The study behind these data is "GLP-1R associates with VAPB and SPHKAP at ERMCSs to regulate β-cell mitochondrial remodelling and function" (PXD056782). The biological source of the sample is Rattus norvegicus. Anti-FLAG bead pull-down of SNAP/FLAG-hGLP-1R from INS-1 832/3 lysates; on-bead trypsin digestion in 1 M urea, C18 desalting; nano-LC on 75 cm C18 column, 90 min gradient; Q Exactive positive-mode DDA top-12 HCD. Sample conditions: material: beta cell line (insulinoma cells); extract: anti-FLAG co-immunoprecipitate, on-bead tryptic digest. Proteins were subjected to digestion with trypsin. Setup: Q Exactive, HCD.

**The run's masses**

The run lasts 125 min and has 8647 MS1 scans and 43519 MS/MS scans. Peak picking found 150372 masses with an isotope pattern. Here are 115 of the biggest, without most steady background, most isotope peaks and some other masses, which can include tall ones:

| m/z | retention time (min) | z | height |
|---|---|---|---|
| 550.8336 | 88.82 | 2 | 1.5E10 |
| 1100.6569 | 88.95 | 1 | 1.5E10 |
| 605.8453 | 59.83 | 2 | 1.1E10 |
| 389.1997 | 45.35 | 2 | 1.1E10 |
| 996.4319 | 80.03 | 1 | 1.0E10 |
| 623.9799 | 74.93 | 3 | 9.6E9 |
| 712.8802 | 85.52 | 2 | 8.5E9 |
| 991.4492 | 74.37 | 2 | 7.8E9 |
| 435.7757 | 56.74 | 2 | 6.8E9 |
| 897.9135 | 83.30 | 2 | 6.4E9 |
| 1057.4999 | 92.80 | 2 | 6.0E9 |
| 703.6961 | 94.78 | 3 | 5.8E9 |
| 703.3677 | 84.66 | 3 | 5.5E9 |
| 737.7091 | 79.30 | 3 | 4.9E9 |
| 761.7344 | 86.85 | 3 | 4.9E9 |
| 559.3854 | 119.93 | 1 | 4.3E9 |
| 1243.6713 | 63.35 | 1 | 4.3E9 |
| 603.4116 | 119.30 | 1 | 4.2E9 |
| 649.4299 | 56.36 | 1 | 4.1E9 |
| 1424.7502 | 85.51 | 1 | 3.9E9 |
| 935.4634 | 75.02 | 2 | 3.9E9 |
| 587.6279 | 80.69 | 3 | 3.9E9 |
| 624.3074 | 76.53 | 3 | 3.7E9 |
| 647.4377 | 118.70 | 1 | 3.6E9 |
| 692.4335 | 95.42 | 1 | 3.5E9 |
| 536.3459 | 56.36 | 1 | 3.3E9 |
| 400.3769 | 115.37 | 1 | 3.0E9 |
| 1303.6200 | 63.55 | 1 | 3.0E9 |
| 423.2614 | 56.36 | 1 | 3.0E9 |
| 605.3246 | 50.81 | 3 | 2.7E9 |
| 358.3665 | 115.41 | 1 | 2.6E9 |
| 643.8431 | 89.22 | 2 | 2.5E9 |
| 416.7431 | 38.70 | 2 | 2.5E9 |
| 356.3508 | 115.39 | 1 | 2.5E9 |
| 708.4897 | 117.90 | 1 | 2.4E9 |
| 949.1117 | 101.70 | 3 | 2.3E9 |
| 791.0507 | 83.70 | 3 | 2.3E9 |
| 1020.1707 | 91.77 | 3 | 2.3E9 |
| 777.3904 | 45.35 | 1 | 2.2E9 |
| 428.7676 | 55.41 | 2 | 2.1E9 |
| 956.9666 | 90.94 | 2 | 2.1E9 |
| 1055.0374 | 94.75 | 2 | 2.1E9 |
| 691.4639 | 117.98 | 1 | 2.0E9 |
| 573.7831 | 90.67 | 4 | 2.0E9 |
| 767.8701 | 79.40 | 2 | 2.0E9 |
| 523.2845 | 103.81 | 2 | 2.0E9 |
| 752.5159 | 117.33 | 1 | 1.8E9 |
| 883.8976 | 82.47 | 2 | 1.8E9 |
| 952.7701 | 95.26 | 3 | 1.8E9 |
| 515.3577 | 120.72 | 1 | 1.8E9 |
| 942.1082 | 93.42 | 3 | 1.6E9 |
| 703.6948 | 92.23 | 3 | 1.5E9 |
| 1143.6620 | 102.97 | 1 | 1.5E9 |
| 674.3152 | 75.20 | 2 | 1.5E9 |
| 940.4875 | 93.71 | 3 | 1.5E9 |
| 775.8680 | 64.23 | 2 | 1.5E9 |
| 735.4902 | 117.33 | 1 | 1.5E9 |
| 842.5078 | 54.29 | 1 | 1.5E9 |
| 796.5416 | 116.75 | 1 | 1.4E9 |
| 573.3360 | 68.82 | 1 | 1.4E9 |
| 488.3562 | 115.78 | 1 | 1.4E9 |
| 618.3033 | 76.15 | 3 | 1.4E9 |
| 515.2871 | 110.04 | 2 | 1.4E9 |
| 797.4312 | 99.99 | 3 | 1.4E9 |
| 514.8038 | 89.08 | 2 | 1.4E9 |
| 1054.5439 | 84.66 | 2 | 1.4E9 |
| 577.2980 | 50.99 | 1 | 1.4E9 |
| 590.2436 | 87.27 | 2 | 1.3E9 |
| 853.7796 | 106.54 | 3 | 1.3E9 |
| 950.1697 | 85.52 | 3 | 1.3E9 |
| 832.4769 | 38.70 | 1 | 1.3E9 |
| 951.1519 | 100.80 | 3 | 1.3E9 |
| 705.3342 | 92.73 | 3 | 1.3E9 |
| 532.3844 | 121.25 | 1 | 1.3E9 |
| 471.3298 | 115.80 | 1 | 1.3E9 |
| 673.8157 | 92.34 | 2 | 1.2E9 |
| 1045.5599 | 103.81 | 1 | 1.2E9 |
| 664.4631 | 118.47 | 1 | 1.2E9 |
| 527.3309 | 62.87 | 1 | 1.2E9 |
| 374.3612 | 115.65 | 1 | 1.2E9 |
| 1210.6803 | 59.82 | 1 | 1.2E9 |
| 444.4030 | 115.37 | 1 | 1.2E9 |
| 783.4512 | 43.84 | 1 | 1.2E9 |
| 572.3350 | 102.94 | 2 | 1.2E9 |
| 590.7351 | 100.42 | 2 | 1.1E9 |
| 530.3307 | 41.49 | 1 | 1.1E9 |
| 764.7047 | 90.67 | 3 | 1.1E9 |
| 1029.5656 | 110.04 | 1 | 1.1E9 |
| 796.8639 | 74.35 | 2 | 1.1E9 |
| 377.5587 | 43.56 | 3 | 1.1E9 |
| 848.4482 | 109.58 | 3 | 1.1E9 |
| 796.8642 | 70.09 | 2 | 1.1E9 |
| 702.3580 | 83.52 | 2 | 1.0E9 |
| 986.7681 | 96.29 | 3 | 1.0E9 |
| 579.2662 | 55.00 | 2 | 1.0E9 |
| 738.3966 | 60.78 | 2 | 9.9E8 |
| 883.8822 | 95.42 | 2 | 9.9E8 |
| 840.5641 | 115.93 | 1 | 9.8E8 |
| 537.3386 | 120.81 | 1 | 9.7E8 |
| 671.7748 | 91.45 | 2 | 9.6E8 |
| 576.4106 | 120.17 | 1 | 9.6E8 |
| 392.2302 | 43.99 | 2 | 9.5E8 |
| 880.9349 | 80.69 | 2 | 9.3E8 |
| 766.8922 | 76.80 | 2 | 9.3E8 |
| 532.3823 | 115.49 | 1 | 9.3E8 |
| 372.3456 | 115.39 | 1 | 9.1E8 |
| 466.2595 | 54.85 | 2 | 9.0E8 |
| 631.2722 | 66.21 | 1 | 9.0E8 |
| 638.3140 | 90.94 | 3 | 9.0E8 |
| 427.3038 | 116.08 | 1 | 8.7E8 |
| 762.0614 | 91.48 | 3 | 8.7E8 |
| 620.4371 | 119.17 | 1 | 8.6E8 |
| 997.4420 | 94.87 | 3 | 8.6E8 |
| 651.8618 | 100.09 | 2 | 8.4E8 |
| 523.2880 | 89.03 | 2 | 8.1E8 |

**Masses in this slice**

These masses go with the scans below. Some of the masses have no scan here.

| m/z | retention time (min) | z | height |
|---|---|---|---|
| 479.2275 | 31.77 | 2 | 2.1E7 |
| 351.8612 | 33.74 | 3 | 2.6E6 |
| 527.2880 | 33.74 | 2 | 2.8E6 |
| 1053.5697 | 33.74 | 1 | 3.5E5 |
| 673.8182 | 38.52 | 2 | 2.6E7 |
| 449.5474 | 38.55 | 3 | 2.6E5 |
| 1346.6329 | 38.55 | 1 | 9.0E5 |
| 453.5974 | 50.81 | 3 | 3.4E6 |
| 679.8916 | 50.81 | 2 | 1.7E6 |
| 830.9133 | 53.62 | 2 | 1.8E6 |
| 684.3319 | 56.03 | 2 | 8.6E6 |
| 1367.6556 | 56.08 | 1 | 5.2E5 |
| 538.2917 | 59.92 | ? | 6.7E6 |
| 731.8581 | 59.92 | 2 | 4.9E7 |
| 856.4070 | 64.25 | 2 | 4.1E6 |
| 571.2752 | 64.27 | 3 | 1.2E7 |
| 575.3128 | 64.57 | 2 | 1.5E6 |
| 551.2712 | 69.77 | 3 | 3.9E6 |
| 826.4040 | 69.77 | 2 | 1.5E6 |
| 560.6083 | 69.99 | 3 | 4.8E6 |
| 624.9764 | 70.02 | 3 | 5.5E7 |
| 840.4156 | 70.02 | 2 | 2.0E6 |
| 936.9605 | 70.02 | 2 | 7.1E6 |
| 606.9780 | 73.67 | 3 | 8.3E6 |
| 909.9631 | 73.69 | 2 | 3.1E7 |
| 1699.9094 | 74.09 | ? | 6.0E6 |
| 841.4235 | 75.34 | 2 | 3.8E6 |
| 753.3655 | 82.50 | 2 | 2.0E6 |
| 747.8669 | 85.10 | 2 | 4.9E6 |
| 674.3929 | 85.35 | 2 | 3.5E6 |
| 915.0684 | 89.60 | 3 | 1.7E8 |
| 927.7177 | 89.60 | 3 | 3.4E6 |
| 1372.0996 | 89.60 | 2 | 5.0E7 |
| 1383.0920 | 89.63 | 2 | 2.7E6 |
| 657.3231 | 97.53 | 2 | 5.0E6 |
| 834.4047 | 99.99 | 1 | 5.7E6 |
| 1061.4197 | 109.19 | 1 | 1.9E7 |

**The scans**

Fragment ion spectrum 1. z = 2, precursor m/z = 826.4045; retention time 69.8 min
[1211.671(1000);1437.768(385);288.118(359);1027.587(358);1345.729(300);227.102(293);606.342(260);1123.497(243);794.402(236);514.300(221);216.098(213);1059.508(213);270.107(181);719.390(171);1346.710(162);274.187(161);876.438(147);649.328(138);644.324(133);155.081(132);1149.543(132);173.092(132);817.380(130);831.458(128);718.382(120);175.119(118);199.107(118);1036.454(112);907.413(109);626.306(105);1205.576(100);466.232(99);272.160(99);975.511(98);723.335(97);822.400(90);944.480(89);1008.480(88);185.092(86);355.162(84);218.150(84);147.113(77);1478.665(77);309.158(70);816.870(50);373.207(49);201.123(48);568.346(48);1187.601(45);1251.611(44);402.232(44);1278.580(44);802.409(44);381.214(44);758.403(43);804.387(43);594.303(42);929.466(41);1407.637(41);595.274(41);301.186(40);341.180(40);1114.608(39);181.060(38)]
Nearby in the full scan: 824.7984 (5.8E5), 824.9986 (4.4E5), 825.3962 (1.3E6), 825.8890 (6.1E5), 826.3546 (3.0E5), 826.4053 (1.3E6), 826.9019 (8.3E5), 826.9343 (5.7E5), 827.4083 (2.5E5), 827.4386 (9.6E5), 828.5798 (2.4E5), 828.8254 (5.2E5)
Putative IDs:
1. ATDLKDWVQETM[+15.9949]AK - 99%
Interpreted peaks: 288.12 (b3) | 1123.50 (y9) | 794.40 (parent-CH4SO++) | 1059.51 (y9-CH4SO) | 270.11 (b3-H2O) | 644.32 (b6) | 155.08 (b2-H2O) | 173.09 (b2) | 626.31 (y10++) | 466.23 (y4) | 723.34 (y6) | 822.40 (y7) | 944.48 (y8-CH4SO) | 1008.48 (y8) | 218.15 (y2) | 147.11 (y1) | 201.12 (y2-NH3) | 1187.60 (y10-CH4SO) | 1251.61 (y10) | 402.23 (y4-CH4SO) | 758.40 (y7-CH4SO) | 804.39 (y7-H2O) | 594.30 (y10-CH4SO++) | 929.47 (b8) | 595.27 (y5) | 301.19 (y3-CH4SO)

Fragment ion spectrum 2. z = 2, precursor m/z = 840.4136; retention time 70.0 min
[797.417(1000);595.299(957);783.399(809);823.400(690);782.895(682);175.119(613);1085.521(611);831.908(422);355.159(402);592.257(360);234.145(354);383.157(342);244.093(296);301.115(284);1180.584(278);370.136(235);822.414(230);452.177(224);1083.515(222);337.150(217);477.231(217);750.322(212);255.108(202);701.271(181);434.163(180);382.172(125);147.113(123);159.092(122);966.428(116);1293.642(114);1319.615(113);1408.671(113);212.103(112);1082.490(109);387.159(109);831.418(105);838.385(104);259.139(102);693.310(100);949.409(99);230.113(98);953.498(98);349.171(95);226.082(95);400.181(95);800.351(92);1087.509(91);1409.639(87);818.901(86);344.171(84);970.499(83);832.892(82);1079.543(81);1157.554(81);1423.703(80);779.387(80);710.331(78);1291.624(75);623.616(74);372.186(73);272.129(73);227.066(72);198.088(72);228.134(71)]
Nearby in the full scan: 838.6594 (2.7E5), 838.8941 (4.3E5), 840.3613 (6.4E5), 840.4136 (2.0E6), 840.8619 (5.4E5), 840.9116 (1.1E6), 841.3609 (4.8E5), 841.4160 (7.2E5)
Putative IDs:
1. DRDITLQQDAYWR - 99%
Interpreted peaks: 595.30 (y4) | 783.40 (y12++ isotope) | 782.90 (y12++) | 175.12 (y1) | 1085.52 (b9) | 831.91 (parent-NH3++) | 244.09 (internal-QD) | 1180.58 (y9) | 370.14 (b3-NH3) | 477.23 (b8-NH3++) | 255.11 (b2-NH3) | 159.09 (imm(W)) | 966.43 (y7) | 1293.64 (y10) | 1319.62 (b11) | 1408.67 (y11) | 387.16 (b3) | 831.42 (parent-H2O++) | 838.39 (y6) | 693.31 (y5-NH3) | 949.41 (y7-NH3) | 344.17 (y2-NH3) | 970.50 (b8) | 1079.54 (y8) | 710.33 (y5) | 1291.62 (a11)

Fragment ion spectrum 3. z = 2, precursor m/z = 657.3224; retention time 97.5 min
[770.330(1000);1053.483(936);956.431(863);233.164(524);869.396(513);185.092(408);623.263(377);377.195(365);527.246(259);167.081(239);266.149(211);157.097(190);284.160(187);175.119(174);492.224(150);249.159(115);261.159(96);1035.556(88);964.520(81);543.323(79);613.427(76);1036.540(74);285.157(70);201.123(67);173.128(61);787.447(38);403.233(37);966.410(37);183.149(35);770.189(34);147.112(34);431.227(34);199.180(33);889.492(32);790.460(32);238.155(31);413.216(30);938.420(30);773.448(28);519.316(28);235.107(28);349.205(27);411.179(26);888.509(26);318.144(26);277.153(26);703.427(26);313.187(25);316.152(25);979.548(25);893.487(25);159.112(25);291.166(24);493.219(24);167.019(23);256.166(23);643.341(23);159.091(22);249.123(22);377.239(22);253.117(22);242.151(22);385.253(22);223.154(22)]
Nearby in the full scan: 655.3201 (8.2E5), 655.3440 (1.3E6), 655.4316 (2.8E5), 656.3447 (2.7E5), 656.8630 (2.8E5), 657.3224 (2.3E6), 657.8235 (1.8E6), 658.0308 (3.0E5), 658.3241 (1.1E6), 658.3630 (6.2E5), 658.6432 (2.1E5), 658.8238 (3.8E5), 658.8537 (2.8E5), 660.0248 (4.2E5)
Putative IDs:
1. FLPSVFMDAMR - 99%
Interpreted peaks: 770.33 (y6) | 1053.48 (y9) | 956.43 (y8) | 233.16 (a2) | 869.40 (y7) | 185.09 (internal-PS) | 623.26 (y5) | 377.20 (y3) | 527.25 (y9++) | 167.08 (internal-PS-H2O) | 266.15 (internal-PSV-H2O) | 157.10 (internal-PS-CO) | 284.16 (internal-PSV) | 175.12 (y1) | 492.22 (y4) | 261.16 (b2) | 431.23 (internal-PSVF) | 938.42 (y8-H2O)

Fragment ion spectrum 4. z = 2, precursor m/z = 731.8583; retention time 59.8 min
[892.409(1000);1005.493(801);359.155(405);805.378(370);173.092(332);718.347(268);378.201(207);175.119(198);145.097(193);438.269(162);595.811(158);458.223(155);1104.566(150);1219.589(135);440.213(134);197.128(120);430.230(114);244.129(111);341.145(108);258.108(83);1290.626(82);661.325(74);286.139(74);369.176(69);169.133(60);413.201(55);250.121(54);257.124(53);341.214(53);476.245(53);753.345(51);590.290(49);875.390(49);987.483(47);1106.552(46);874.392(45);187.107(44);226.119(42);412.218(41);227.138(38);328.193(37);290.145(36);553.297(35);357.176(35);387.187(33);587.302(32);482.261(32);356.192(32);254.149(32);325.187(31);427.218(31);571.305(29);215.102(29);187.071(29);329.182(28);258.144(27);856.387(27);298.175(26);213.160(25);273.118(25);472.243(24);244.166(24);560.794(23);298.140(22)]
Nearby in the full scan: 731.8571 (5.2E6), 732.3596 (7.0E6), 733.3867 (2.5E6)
Putative IDs:
1. TAADVLSSGANSVDR - 99%
Interpreted peaks: 892.41 (y9) | 1005.49 (y10) | 359.16 (b4) | 805.38 (y8) | 173.09 (b2) | 718.35 (y7) | 175.12 (y1) | 145.10 (a2) | 458.22 (b5) | 1104.57 (y11) | 1219.59 (y12) | 440.21 (b5-H2O) | 430.23 (a5) | 244.13 (b3) | 341.15 (b4-H2O) | 258.11 (internal-AAD) | 1290.63 (y13) | 661.33 (y6) | 286.14 (internal-ADV) | 476.25 (y4) | 590.29 (y5) | 875.39 (y9-NH3) | 874.39 (y9-H2O) | 187.11 (internal-SV) | 226.12 (b3-H2O) | 290.15 (y2) | 553.30 (b6-H2O) | 357.18 (internal-AADV) | 571.31 (b6) | 215.10 (internal-DV) | 187.07 (internal-AD) | 213.16 (internal-VL) | 273.12 (y2-NH3)

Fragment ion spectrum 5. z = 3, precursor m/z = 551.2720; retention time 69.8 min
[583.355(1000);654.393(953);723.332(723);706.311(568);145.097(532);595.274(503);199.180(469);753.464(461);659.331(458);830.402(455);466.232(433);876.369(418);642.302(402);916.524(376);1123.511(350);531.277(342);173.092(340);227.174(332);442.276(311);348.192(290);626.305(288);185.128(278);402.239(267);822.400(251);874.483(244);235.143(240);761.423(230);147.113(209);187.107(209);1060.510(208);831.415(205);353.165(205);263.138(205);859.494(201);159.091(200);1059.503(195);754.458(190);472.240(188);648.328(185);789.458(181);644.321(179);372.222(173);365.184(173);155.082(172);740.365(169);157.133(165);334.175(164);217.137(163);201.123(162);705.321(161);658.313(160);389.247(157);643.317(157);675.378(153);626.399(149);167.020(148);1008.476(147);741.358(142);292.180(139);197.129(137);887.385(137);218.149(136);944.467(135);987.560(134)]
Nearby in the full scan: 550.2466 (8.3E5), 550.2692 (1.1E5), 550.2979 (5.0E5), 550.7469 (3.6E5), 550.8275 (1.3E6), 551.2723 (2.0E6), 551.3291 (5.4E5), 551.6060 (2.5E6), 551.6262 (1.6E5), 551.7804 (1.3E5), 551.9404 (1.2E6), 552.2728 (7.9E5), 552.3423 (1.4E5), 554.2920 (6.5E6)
Same neutral mass as scan 1, in a different charge state and at about the same time. The peaks in common include that scan's y2, y4, y5, y6, y7, y8, y9 and y10++.
Putative IDs:
1. ATDLKDWVQETM[+15.9949]AK - 99%
Interpreted peaks: 723.33 (y6) | 706.31 (y6-NH3) | 145.10 (a2) | 595.27 (y5) | 659.33 (y6-CH4SO) | 830.40 (b7) | 466.23 (y4) | 1123.51 (y9) | 531.28 (y5-CH4SO) | 173.09 (b2) | 626.31 (y10++) | 822.40 (y7) | 147.11 (y1) | 1060.51 (y9-CH4SO isotope) | 353.17 (y6-H2O++) | 159.09 (imm(W)) | 1059.50 (y9-CH4SO) | 472.24 (internal-DLKD) | 644.32 (b6) | 365.18 (y3) | 155.08 (b2-H2O) | 740.37 (y12++) | 201.12 (y2-NH3) | 705.32 (y6-H2O) | 1008.48 (y8) | 218.15 (y2)

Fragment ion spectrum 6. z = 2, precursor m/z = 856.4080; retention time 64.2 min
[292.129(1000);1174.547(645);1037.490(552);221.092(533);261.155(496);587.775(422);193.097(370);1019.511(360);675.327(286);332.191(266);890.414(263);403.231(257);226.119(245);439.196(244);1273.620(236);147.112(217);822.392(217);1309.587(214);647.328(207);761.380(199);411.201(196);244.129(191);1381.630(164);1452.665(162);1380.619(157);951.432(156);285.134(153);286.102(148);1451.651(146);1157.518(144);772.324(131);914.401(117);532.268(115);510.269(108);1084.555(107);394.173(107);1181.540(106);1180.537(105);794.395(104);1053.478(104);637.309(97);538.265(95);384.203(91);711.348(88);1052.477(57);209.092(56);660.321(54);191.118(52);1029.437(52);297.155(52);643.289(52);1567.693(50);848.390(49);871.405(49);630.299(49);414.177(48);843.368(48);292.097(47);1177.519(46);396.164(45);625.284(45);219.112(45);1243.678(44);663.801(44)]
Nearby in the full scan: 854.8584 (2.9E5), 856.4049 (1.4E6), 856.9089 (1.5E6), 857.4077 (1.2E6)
Putative IDs:
1. GYAFVHFETQEAANK - 99%
Interpreted peaks: 292.13 (b3) | 1174.55 (y10) | 1037.49 (y9) | 221.09 (b2) | 261.16 (y2) | 587.78 (y10++) | 193.10 (a2) | 675.33 (b6) | 332.19 (y3) | 890.41 (y8) | 403.23 (y4) | 439.20 (b4) | 1273.62 (y11) | 147.11 (y1) | 822.39 (b7) | 1309.59 (b11) | 647.33 (a6) | 761.38 (y7) | 411.20 (a4) | 244.13 (y2-NH3) | 1381.63 (b12 isotope) | 1452.67 (b13 isotope) | 1380.62 (b12) | 951.43 (b8) | 285.13 (internal-HF) | 1451.65 (b13) | 1157.52 (y10-NH3) | 532.27 (y5) | 510.27 (a5) | 1181.54 (b10 isotope) | 1180.54 (b10) | 794.40 (a7) | 637.31 (y11++) | 538.27 (b5) | 384.20 (internal-FVH) | 1052.48 (b9) | 660.32 (y6) | 191.12 (internal-AF-CO) | 414.18 (internal-HFE) | 396.16 (internal-HFE-H2O) | 219.11 (internal-AF)

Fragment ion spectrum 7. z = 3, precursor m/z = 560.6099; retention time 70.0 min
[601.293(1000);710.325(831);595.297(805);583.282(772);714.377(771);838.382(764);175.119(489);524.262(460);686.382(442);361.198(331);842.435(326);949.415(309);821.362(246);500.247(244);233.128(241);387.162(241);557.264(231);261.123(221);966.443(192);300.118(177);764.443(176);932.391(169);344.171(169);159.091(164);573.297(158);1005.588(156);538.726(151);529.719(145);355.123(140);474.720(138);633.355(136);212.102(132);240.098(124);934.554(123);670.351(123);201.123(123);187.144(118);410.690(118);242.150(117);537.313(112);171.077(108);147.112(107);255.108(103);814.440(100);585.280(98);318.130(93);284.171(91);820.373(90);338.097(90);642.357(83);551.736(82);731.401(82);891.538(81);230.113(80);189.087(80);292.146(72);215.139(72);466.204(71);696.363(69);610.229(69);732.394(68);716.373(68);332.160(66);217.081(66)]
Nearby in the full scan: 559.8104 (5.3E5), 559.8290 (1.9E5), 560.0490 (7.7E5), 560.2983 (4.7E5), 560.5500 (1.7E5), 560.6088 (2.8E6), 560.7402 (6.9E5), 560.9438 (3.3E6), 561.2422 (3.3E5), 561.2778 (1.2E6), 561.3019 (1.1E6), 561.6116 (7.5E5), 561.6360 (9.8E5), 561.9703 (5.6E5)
Same neutral mass as scan 2, in a different charge state and at about the same time. Recurring here: that scan's b3, y1, y4, y5, y6 and y7.
Putative IDs:
1. DRDITLQQDAYWR - 99%
Interpreted peaks: 601.29 (b5) | 710.33 (y5) | 595.30 (y4) | 583.28 (b5-H2O) | 714.38 (b6) | 838.38 (y6) | 175.12 (y1) | 524.26 (y3) | 686.38 (a6) | 361.20 (y2) | 842.44 (b7) | 949.42 (y7-NH3) | 821.36 (y6-NH3) | 500.25 (b4) | 387.16 (b3) | 966.44 (y7) | 344.17 (y2-NH3) | 159.09 (imm(W)) | 573.30 (a5) | 474.72 (y7-H2O++) | 187.14 (internal-IT-CO) | 410.69 (y6-H2O++) | 242.15 (internal-LQ) | 255.11 (b2-NH3) | 814.44 (a7) | 820.37 (y6-H2O) | 292.15 (b5-H2O++) | 215.14 (internal-IT) | 696.36 (b6-H2O)

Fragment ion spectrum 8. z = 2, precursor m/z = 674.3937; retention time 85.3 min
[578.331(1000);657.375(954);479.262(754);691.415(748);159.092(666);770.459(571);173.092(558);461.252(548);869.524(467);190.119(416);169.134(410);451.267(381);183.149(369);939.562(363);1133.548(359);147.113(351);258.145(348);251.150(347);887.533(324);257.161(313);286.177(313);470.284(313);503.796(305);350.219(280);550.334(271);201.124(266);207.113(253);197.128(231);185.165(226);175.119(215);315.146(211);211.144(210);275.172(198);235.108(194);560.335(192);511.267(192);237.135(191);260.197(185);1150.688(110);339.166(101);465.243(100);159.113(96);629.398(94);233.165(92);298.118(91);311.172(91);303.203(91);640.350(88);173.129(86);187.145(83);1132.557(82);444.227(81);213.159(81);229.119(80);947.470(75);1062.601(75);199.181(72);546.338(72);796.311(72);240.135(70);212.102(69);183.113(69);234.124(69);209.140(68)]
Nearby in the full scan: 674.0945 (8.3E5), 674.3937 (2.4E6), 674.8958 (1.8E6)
Putative IDs:
1. LDLHVIPVWQK - 99%
Interpreted peaks: 578.33 (b5) | 657.38 (y5) | 479.26 (b4) | 691.42 (b6) | 159.09 (imm(W)) | 770.46 (y6) | 461.25 (y3) | 869.52 (y7) | 169.13 (internal-PV-CO) | 451.27 (a4) | 183.15 (internal-IP-CO) | 147.11 (y1) | 258.15 (y2-NH3) | 251.15 (internal-LH) | 887.53 (b8) | 257.16 (y2-H2O) | 503.80 (y8++) | 350.22 (internal-LHV) | 550.33 (a5) | 201.12 (a2) | 197.13 (internal-PV) | 185.17 (internal-VI-CO) | 315.15 (internal-WQ) | 211.14 (internal-IP) | 275.17 (y2) | 560.34 (y9++) | 511.27 (internal-PVWQ) | 237.14 (internal-HV) | 465.24 (internal-DLHV) | 640.35 (y5-NH3) | 444.23 (y3-NH3) | 213.16 (internal-VI) | 229.12 (b2) | 209.14 (internal-HV-CO)

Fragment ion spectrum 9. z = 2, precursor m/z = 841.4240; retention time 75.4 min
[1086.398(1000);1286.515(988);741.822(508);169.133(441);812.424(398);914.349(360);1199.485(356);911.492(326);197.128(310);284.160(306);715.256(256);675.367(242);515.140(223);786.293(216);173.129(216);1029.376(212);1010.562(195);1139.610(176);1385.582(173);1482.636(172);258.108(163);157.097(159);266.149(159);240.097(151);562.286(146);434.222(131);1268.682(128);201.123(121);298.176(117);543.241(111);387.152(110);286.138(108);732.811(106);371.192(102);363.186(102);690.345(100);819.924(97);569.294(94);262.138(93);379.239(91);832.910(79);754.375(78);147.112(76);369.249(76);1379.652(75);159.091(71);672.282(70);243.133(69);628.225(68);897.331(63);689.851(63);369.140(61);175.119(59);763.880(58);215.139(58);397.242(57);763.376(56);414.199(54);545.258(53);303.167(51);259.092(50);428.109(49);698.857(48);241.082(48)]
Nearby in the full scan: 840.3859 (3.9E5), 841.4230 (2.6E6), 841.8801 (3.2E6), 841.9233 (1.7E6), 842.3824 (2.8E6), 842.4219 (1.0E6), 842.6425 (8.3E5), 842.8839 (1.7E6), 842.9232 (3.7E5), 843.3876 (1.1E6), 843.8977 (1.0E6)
Putative IDs:
1. [+43.0058]-LEQEEVVHLQATDK - 85%
Interpreted peaks: 812.42 (y7) | 911.49 (y8) | 675.37 (y6) | 1010.56 (y9) | 1139.61 (y10) | 157.10 (b1) | 562.29 (y5) | 434.22 (y4) | 543.24 (b4) | 387.15 (internal-EQE) | 286.14 (b2) | 363.19 (y3) | 690.35 (y12-NH3++) | 262.14 (y2) | 832.91 (parent-NH3++) | 754.38 (y13-H2O++) | 147.11 (y1) | 672.28 (b5) | 689.85 (y12-H2O++) | 369.14 (internal-EQE-H2O) | 763.88 (y13++ isotope) | 763.38 (y13++) | 414.20 (b3) | 545.26 (y5-NH3) | 698.86 (y12++)

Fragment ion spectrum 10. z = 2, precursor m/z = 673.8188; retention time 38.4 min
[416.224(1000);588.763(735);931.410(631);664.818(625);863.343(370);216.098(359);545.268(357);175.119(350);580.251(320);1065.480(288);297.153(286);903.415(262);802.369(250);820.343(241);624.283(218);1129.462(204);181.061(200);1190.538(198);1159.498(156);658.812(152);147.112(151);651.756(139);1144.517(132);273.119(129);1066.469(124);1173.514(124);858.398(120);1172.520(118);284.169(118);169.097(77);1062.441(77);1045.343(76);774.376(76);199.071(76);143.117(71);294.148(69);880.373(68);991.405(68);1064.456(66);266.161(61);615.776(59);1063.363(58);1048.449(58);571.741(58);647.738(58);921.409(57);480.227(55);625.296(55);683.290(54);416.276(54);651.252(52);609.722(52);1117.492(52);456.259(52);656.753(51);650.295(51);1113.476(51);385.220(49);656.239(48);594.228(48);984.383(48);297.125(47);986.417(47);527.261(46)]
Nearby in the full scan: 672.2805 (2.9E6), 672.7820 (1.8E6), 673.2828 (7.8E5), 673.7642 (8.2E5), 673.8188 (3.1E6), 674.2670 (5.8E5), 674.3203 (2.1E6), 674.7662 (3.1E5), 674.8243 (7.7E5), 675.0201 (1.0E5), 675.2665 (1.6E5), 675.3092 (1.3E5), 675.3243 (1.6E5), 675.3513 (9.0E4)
Putative IDs:
1. VAPAQPSEEGPSR and a sodium ion in place of a proton (+21.982 Da), position not fixed by the fragments - 90%
Interpreted peaks: 416.22 (y4) | 588.76 (y11++) | 931.41 (b9) | 664.82 (parent-H2O++) | 863.34 (y8-NH3) | 545.27 (y5) | 175.12 (y1) | 580.25 (y11-NH3++) | 297.15 (internal-PAQ) | 903.42 (a9) | 802.37 (b8) | 624.28 (y12++) | 1159.50 (y11-NH3) | 1144.52 (a12) | 1173.51 (b12 isotope) | 1172.52 (b12) | 169.10 (internal-AP) | 1062.44 (y10-NH3) | 774.38 (a8) | 143.12 (a2) | 880.37 (y8) | 991.41 (y9-NH3) | 615.78 (y12-NH3++) | 527.26 (y5-H2O)

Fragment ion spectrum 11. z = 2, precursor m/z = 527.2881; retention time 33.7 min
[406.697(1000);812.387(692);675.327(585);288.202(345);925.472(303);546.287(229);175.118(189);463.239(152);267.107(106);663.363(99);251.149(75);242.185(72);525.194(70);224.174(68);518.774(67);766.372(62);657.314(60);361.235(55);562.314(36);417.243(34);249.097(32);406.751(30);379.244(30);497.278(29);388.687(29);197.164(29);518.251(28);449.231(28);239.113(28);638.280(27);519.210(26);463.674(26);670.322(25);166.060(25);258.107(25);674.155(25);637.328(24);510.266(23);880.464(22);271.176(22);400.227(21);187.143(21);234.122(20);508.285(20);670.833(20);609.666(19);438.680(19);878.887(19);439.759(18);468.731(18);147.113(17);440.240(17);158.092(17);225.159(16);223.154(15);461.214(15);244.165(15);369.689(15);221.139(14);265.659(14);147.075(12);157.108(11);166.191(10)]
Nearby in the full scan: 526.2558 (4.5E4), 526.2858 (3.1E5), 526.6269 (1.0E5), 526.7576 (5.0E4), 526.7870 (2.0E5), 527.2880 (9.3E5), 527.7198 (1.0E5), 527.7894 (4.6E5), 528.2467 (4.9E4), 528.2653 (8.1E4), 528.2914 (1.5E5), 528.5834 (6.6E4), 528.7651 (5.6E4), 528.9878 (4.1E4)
Putative IDs:
1. KLHEEELR - 99%
Interpreted peaks: 406.70 (y6++) | 812.39 (y6) | 675.33 (y5) | 288.20 (y2) | 925.47 (y7) | 546.29 (y4) | 175.12 (y1) | 463.24 (y7++) | 267.11 (internal-HE) | 251.15 (internal-LH) | 242.19 (b2) | 525.19 (internal-HEEE) | 224.17 (b2-H2O) | 518.77 (parent-NH3++) | 766.37 (b6) | 657.31 (y5-H2O) | 361.24 (b3-H2O) | 417.24 (y3) | 249.10 (internal-HE-H2O) | 379.24 (b3) | 239.11 (internal-HE-CO) | 637.33 (b5) | 271.18 (y2-NH3) | 508.29 (b4) | 158.09 (y1-NH3) | 225.16 (b2-NH3) | 223.15 (internal-LH-CO) | 157.11 (y1-H2O)

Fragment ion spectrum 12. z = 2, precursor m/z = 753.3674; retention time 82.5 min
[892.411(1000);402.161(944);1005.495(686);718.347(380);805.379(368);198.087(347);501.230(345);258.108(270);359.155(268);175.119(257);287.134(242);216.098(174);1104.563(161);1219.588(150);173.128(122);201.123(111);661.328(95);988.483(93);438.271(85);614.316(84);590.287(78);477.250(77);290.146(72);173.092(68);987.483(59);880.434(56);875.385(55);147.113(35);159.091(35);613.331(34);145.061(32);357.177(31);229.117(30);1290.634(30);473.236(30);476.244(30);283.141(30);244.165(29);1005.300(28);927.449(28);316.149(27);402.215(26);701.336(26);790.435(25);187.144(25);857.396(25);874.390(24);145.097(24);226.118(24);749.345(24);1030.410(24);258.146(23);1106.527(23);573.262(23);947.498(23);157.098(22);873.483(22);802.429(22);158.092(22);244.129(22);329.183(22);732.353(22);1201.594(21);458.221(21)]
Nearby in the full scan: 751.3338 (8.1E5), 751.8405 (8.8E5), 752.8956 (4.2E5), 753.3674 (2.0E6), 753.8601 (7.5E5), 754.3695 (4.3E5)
Against scan 4, the neutral mass is about 43.02 Da heavier. Shared peaks include scan 4's y6, y7, y8, y9, y10, y11, y12 and y13. Shifted by that mass: that scan's b5 to 501.23, b6 to 614.32.
Putative IDs:
1. [+43.0058]-TAADVLSSGANSVDR - 90%
Interpreted peaks: 892.41 (y9) | 402.16 (b4) | 1005.50 (y10) | 718.35 (y7) | 805.38 (y8) | 198.09 (b2-H2O) | 501.23 (b5) | 258.11 (internal-AAD) | 175.12 (y1) | 287.13 (b3) | 216.10 (b2) | 1104.56 (y11) | 1219.59 (y12) | 173.13 (internal-LS-CO) | 201.12 (internal-LS) | 661.33 (y6) | 614.32 (b6) | 590.29 (y5) | 290.15 (y2) | 987.48 (y10-H2O) | 875.39 (y9-NH3) | 145.06 (b1) | 357.18 (internal-AADV) | 1290.63 (y13) | 473.24 (a5) | 476.24 (y4) | 573.26 (y5-NH3) | 158.09 (y1-NH3)

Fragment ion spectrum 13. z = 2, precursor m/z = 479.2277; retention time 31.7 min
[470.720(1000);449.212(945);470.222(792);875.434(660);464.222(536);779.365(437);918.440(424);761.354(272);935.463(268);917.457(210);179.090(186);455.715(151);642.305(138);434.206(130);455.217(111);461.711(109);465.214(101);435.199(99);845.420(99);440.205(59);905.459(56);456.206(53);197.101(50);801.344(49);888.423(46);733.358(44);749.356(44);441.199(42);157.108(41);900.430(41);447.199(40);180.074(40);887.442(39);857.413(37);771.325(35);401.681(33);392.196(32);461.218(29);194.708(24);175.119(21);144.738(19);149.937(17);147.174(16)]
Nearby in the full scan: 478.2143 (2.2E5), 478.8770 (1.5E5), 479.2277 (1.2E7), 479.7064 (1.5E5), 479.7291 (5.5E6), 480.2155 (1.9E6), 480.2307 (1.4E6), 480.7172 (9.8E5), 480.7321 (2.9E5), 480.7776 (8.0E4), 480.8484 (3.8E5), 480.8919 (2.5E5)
Putative IDs: none found

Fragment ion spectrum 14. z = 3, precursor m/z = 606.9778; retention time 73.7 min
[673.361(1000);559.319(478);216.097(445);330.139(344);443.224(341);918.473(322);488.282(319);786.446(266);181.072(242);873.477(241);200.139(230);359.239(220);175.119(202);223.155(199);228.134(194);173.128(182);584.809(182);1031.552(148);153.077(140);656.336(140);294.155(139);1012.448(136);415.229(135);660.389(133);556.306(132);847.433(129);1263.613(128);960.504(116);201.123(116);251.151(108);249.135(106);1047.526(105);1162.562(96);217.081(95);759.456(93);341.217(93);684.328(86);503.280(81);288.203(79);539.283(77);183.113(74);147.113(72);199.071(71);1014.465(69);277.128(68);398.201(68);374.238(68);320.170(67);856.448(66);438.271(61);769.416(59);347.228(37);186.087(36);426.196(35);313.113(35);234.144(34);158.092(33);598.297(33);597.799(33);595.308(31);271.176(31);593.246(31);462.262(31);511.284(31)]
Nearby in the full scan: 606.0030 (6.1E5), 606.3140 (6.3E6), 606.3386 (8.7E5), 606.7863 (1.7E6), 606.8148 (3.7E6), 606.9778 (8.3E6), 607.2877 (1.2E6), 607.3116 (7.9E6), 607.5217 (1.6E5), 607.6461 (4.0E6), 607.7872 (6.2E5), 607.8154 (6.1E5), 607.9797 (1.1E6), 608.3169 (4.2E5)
Putative IDs:
1. SQNIITDSSSLNAEAIR - 99%
Interpreted peaks: 673.36 (y6) | 559.32 (y5) | 216.10 (b2) | 330.14 (b3) | 443.22 (b4) | 488.28 (y4) | 786.45 (y7) | 873.48 (y8) | 200.14 (internal-NI-CO) | 359.24 (y3) | 175.12 (y1) | 228.13 (internal-NI) | 173.13 (internal-SL-CO) | 656.34 (y6-NH3) | 415.23 (a4) | 556.31 (b5) | 1263.61 (y12) | 960.50 (y9) | 201.12 (internal-SL) | 1162.56 (y11) | 217.08 (internal-TD) | 341.22 (internal-NII) | 288.20 (y2) | 539.28 (b5-NH3) | 183.11 (internal-SL-H2O) | 199.07 (b2-NH3) | 856.45 (y8-NH3) | 769.42 (y7-NH3) | 186.09 (internal-NA) | 426.20 (b4-NH3) | 313.11 (b3-NH3) | 158.09 (y1-NH3) | 271.18 (y2-NH3)

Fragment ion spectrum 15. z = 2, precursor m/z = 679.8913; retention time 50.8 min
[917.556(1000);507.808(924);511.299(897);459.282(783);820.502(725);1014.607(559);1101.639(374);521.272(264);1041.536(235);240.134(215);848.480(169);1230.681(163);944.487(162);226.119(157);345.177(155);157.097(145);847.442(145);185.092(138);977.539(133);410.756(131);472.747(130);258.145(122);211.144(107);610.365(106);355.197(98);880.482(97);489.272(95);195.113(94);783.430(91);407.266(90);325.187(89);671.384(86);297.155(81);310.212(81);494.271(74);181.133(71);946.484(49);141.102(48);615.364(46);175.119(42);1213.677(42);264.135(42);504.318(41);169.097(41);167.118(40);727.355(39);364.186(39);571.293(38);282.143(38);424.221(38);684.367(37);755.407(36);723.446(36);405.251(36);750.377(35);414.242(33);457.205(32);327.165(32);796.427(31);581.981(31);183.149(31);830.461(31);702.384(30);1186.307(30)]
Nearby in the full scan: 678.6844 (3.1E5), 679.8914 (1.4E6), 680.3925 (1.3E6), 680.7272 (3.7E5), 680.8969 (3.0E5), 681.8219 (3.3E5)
Putative IDs:
1. KESPPPLVPPAAR - 99%
Interpreted peaks: 917.56 (y9) | 507.81 (y10++) | 511.30 (y5) | 459.28 (y9++) | 820.50 (y8) | 1014.61 (y10) | 1101.64 (y11) | 521.27 (b5-H2O) | 240.13 (b2-H2O) | 848.48 (b8) | 1230.68 (y12) | 345.18 (b3) | 157.10 (internal-SP-CO) | 185.09 (internal-SP) | 410.76 (y8++) | 258.15 (b2) | 211.14 (internal-PL) | 610.37 (y6) | 195.11 (internal-PP) | 407.27 (internal-PPLV) | 671.38 (parent-NH3++) | 310.21 (internal-PLV) | 494.27 (y5-NH3) | 141.10 (internal-PA-CO) | 175.12 (y1) | 264.14 (internal-SPP-H2O) | 504.32 (internal-PPPLV) | 169.10 (internal-PA) | 167.12 (internal-PP-CO) | 282.14 (internal-SPP) | 424.22 (b4-H2O) | 723.45 (y7) | 405.25 (internal-PPPL) | 414.24 (y4) | 327.17 (b3-H2O) | 183.15 (internal-PL-CO)

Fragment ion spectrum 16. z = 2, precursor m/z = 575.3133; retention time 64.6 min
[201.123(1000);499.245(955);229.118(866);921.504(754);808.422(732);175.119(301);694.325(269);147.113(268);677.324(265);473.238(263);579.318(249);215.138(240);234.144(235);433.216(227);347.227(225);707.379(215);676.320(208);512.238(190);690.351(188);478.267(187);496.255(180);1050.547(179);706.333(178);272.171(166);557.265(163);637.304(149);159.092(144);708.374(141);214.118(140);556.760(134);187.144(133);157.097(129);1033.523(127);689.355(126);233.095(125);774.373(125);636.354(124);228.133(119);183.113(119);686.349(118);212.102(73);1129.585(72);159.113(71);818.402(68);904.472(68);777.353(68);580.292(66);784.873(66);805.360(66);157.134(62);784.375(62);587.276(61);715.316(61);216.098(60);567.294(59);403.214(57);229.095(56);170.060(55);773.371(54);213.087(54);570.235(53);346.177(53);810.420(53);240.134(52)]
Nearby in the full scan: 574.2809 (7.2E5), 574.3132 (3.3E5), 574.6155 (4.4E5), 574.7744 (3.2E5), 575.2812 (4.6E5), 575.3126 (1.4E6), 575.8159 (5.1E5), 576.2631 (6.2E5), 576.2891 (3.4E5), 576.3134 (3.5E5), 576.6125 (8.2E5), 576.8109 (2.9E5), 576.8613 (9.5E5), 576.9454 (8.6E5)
Putative IDs:
1. VELTQTMLSK - 99%
Interpreted peaks: 201.12 (a2) | 229.12 (b2) | 921.50 (y8) | 808.42 (y7) | 147.11 (y1) | 579.32 (y5) | 215.14 (internal-LT) | 234.14 (y2) | 347.23 (y3) | 707.38 (y6) | 690.35 (y6-NH3) | 478.27 (y4) | 1050.55 (y9) | 187.14 (internal-LT-CO) | 1033.52 (y9-NH3) | 233.10 (internal-TM) | 904.47 (y8-NH3) | 346.18 (internal-TML)

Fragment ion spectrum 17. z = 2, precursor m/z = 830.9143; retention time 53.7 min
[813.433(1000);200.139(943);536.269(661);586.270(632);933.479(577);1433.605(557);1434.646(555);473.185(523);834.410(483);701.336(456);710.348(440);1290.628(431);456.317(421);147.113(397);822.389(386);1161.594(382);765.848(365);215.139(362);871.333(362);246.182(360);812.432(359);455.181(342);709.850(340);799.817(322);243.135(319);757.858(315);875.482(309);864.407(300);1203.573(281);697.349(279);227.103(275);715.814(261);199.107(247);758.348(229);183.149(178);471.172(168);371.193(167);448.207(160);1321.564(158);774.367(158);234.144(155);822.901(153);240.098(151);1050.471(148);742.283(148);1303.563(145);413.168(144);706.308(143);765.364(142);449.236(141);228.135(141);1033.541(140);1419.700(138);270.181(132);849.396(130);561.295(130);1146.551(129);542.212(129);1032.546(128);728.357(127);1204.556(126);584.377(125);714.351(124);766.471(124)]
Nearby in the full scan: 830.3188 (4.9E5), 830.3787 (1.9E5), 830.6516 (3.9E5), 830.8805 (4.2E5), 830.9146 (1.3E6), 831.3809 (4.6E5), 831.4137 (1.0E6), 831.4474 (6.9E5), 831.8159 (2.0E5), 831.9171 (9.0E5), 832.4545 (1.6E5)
Putative IDs:
1. LEQEEVVHLQATDK, carrying a sodium ion in place of a proton (+21.982 Da) at an undetermined site - 90%
Interpreted peaks: 933.48 (y8) | 834.41 (y7) | 701.34 (y12-NH3++) | 710.35 (y12++ isotope) | 1290.63 (y11) | 147.11 (y1) | 822.39 (parent-NH3++) | 1161.59 (y10) | 765.85 (y13-NH3++) | 215.14 (a2) | 709.85 (y12++) | 243.14 (b2) | 757.86 (b13++) | 697.35 (y6) | 371.19 (b3) | 774.37 (y13++) | 765.36 (y13-H2O++) | 1033.54 (y9 isotope) | 1032.55 (y9) | 728.36 (b6)

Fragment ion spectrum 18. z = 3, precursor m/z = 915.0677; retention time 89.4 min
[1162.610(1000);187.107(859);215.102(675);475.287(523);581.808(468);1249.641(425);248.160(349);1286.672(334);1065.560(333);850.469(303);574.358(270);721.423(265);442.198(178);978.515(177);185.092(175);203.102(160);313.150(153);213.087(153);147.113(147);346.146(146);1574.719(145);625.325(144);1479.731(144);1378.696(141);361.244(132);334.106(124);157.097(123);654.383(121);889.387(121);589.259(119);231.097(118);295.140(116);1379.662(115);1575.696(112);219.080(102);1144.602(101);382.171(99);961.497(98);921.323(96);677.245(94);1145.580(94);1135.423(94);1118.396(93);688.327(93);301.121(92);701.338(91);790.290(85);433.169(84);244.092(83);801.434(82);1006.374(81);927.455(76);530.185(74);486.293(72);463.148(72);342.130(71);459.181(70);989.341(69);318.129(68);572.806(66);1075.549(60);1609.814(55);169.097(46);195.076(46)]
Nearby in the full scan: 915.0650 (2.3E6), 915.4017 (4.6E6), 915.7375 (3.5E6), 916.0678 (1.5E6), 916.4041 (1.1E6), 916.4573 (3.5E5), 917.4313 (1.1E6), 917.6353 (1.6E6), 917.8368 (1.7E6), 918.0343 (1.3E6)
Putative IDs:
1. DVMSDETNNEETESPSQEFVNITK - 99%
Interpreted peaks: 1162.61 (y10) | 187.11 (a2) | 215.10 (b2) | 475.29 (y4) | 581.81 (y10++) | 1249.64 (y11) | 248.16 (y2) | 1065.56 (y9) | 850.47 (y7) | 574.36 (y5) | 721.42 (y6) | 978.52 (y8) | 185.09 (internal-SP) | 203.10 (internal-ET-CO) | 313.15 (internal-PSQ) | 213.09 (internal-ET-H2O) | 147.11 (y1) | 346.15 (b3) | 625.33 (y11++) | 1479.73 (y13) | 1378.70 (y12) | 361.24 (y3) | 334.11 (internal-MSD) | 157.10 (internal-SP-CO) | 589.26 (internal-PSQEF) | 231.10 (internal-ET) | 295.14 (internal-PSQ-H2O) | 219.08 (internal-MS) | 1144.60 (y10-H2O) | 961.50 (y8-NH3) | 677.25 (b6) | 1145.58 (y10-NH3) | 1135.42 (b10) | 1118.40 (b10-NH3) | 688.33 (internal-PSQEFV) | 244.09 (internal-NE) | 1006.37 (b9) | 463.15 (internal-MSDE) | 459.18 (internal-ETNN) | 989.34 (b9-NH3) | 318.13 (internal-TES) | 572.81 (y10-H2O++)

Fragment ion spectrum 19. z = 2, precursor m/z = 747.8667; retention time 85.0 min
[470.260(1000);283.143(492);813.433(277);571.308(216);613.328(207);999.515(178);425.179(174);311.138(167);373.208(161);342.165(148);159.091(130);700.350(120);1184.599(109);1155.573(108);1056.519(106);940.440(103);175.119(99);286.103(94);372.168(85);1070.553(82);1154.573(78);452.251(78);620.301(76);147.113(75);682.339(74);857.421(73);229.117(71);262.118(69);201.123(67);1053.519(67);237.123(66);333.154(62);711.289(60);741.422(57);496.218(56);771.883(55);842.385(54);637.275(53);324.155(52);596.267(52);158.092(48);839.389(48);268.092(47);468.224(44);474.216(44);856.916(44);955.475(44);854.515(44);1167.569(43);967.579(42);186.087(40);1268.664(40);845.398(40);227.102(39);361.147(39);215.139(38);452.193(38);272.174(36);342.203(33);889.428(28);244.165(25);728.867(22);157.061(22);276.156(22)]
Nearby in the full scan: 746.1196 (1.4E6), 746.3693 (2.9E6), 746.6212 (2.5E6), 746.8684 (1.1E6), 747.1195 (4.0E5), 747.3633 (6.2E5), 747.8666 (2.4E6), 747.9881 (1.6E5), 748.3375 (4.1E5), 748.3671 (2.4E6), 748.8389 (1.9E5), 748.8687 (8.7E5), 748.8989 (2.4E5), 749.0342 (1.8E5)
Putative IDs:
1. YFNAWLETPPEK - 99%
Interpreted peaks: 470.26 (y4) | 283.14 (a2) | 813.43 (y7) | 571.31 (y5) | 999.52 (y8) | 425.18 (b3) | 311.14 (b2) | 373.21 (y3) | 342.17 (y6-NH3++) | 159.09 (imm(W)) | 700.35 (y6) | 1184.60 (y10) | 372.17 (internal-NAW) | 1070.55 (y9) | 452.25 (y4-H2O) | 147.11 (y1) | 682.34 (y6-H2O) | 262.12 (internal-FN) | 1053.52 (y9-NH3) | 333.15 (internal-FNA) | 496.22 (b4) | 324.16 (internal-PPE) | 158.09 (internal-NA-CO) | 468.22 (a4) | 1167.57 (y10-NH3) | 186.09 (internal-NA) | 227.10 (internal-PE) | 276.16 (y2)

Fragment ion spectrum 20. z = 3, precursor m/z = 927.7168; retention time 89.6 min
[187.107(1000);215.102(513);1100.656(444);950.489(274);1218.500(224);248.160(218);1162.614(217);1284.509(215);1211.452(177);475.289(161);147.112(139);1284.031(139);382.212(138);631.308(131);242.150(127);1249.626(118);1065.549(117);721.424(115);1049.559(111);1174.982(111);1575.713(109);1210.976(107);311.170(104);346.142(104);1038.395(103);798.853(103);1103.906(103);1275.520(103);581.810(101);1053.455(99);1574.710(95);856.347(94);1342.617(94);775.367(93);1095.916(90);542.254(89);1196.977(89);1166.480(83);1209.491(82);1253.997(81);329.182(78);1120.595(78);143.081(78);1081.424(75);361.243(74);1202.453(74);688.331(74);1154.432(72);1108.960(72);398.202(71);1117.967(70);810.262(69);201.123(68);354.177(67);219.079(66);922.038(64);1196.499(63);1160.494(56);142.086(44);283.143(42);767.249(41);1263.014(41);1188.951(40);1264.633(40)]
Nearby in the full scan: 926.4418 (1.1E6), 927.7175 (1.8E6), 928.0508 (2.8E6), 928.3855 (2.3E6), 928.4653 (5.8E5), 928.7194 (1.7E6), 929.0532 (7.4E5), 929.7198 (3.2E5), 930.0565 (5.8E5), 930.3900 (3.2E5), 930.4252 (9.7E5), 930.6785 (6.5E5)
Putative IDs:
1. DVMSDETNNEETESPSQEFVNITK + a calcium ion in place of two protons (+37.947 Da) (site open) - 40%
Interpreted peaks: 187.11 (a2) | 215.10 (b2) | 1218.50 (y21++) | 248.16 (y2) | 1162.61 (y10) | 475.29 (y4) | 147.11 (y1) | 1284.03 (y22++) | 1249.63 (y11) | 1065.55 (y9) | 721.42 (y6) | 1174.98 (y20++) | 311.17 (internal-NIT-H2O) | 346.14 (b3) | 1275.52 (y22-NH3++) | 581.81 (y10++) | 856.35 (y22+++) | 1166.48 (y20-NH3++) | 1209.49 (y21-H2O++) | 329.18 (internal-NIT) | 361.24 (y3) | 688.33 (internal-PSQEFV) | 1108.96 (y19-NH3++) | 219.08 (internal-MS) | 922.04 (parent-NH3+++)

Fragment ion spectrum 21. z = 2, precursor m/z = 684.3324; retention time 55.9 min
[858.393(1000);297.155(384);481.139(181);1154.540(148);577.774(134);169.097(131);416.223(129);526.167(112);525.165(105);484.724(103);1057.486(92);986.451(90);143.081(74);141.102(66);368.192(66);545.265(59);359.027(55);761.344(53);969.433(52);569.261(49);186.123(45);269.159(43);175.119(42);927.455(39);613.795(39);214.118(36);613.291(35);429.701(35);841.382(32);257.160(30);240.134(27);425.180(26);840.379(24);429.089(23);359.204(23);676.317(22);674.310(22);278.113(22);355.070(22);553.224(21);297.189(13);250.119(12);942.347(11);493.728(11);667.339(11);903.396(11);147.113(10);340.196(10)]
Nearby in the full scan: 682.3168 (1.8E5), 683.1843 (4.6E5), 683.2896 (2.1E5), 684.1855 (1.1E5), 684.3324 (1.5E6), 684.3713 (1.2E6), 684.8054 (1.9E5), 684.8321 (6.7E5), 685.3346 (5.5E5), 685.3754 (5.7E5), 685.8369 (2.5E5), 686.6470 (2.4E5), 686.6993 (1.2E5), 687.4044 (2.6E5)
Compared with scan 10, this peptide measures about 21.03 Da heavier. Shared peaks include scan 10's y1, y4 and y5.
Putative IDs:
1. [+43.0058]-VAPAQPSEEGPSR - 85%
Interpreted peaks: 858.39 (y8) | 297.16 (internal-PAQ) | 1154.54 (y11) | 577.77 (y11++) | 169.10 (internal-AP) | 416.22 (y4) | 484.72 (y9-H2O++) | 1057.49 (y10) | 986.45 (y9) | 143.08 (b1) | 141.10 (internal-AP-CO) | 368.19 (internal-APAQ) | 545.27 (y5) | 761.34 (y7) | 969.43 (y9-NH3) | 569.26 (y11-NH3++) | 186.12 (a2) | 175.12 (y1) | 613.80 (y12++ isotope) | 214.12 (b2) | 613.29 (y12++) | 429.70 (y8++) | 240.13 (internal-APA) | 840.38 (y8-H2O) | 359.20 (y3) | 674.31 (y6) | 493.73 (y9++)

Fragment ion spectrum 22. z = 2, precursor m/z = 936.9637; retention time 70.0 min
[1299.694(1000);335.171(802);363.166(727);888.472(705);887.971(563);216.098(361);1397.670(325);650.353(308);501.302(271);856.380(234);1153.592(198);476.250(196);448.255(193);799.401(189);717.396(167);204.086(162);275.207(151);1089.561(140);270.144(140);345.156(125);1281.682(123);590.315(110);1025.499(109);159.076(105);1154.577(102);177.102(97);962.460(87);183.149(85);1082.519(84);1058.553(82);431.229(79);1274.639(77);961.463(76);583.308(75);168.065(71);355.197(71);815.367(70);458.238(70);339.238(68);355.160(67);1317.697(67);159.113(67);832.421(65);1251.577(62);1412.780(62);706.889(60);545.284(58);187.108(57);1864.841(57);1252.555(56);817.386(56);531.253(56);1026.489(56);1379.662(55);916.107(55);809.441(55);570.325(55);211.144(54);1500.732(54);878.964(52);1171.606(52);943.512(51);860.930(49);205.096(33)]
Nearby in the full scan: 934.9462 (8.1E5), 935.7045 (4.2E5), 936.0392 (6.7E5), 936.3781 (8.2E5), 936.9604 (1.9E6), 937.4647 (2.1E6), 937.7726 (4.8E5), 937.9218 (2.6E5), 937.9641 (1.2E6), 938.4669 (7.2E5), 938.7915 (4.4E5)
Putative IDs:
1. SAGFIPIKEDFS[+79.9663]PEKK - 98%
Interpreted peaks: 1299.69 (y11-H3PO4) | 335.17 (a4) | 363.17 (b4) | 888.47 (parent-H3PO4++ isotope) | 887.97 (parent-H3PO4++) | 216.10 (b3) | 1397.67 (y11) | 650.35 (y11-H3PO4++) | 501.30 (y4) | 476.25 (b5) | 448.26 (a5) | 717.40 (y6-H3PO4) | 275.21 (y2) | 1089.56 (y9-H3PO4) | 345.16 (b4-H2O) | 159.08 (b2) | 177.10 (internal-GF-CO) | 962.46 (y8-H3PO4 isotope) | 183.15 (internal-IP-CO) | 1058.55 (b10) | 1274.64 (b12-H3PO4) | 961.46 (y8-H3PO4) | 583.31 (internal-PIKED) | 355.20 (internal-PEK) | 815.37 (y6) | 458.24 (b5-H2O) | 339.24 (internal-PIK) | 832.42 (y7-H3PO4) | 1412.78 (y12-H3PO4) | 706.89 (y12-H3PO4++) | 545.28 (y9-H3PO4++) | 1379.66 (y11-H2O) | 570.33 (y5-H3PO4) | 211.14 (internal-IP) | 1500.73 (b14-H3PO4) | 205.10 (internal-GF)

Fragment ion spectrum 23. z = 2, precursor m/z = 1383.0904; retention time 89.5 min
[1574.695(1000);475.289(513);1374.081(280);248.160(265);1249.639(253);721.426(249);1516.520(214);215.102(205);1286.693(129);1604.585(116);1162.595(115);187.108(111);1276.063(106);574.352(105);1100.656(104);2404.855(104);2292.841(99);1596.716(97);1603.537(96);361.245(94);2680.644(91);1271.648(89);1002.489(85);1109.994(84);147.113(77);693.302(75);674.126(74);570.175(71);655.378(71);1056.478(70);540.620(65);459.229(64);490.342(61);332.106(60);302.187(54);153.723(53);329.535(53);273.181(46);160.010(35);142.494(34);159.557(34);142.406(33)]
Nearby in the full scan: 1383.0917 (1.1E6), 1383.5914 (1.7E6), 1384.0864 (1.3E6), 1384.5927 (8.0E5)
Putative IDs:
1. DVMSDETNNEETESPSQEFVNITK and a sodium ion in place of a proton (+21.982 Da), position not fixed by the fragments - 40%
Interpreted peaks: 475.29 (y4) | 1374.08 (parent-H2O++) | 248.16 (y2) | 1249.64 (y11) | 721.43 (y6) | 1516.52 (b13) | 215.10 (b2) | 1162.60 (y10) | 187.11 (a2) | 1276.06 (y22++) | 574.35 (y5) | 1603.54 (b14) | 361.25 (y3) | 147.11 (y1) | 570.18 (b5)

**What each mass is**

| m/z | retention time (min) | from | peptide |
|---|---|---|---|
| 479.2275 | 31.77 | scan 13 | unknown |
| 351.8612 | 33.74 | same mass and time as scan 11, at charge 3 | KLHEEELR |
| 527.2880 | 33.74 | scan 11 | KLHEEELR |
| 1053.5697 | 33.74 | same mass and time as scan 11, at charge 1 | KLHEEELR |
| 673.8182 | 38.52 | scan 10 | VAPAQPSEEGPSR and a sodium ion in place of a proton (+21.982 Da), position not fixed by the fragments |
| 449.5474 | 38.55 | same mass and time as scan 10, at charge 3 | VAPAQPSEEGPSR and a sodium ion in place of a proton (+21.982 Da), position not fixed by the fragments |
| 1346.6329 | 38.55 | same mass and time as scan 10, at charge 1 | VAPAQPSEEGPSR with a sodium ion in place of a proton (+21.982 Da) (unlocalised) |
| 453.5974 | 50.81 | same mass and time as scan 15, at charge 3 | KESPPPLVPPAAR |
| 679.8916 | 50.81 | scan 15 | KESPPPLVPPAAR |
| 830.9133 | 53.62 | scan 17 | LEQEEVVHLQATDK + a sodium ion in place of a proton (+21.982 Da) (site open) |
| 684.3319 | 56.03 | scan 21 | [+43.0058]-VAPAQPSEEGPSR |
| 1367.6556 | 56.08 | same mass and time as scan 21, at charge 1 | [+43.0058]-VAPAQPSEEGPSR |
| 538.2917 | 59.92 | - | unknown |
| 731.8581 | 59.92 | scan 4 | TAADVLSSGANSVDR |
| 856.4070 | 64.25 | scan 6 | GYAFVHFETQEAANK |
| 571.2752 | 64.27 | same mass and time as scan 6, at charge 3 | GYAFVHFETQEAANK |
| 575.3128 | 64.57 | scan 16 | VELTQTMLSK |
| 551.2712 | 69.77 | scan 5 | ATDLKDWVQETM[+15.9949]AK |
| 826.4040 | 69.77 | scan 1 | ATDLKDWVQETM[+15.9949]AK |
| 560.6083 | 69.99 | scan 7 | DRDITLQQDAYWR |
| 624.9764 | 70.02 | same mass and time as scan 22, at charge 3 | SAGFIPIKEDFS[+79.9663]PEKK |
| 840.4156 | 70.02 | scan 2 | DRDITLQQDAYWR |
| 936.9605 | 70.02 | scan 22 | SAGFIPIKEDFS[+79.9663]PEKK |
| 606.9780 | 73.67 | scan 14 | SQNIITDSSSLNAEAIR |
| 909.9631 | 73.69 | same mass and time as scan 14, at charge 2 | SQNIITDSSSLNAEAIR |
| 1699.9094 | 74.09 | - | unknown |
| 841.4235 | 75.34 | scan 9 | [+43.0058]-LEQEEVVHLQATDK |
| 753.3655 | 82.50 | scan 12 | [+43.0058]-TAADVLSSGANSVDR |
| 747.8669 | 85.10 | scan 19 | YFNAWLETPPEK |
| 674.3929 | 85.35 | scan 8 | LDLHVIPVWQK |
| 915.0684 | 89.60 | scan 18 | DVMSDETNNEETESPSQEFVNITK |
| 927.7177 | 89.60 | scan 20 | DVMSDETNNEETESPSQEFVNITK and a calcium ion in place of two protons (+37.947 Da), position not fixed by the fragments (only a guess) |
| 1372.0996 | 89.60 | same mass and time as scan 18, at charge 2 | DVMSDETNNEETESPSQEFVNITK |
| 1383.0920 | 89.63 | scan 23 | DVMSDETNNEETESPSQEFVNITK with a sodium ion in place of a proton (+21.982 Da); the site is not settled (only a guess) |
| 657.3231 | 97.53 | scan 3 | FLPSVFMDAMR |
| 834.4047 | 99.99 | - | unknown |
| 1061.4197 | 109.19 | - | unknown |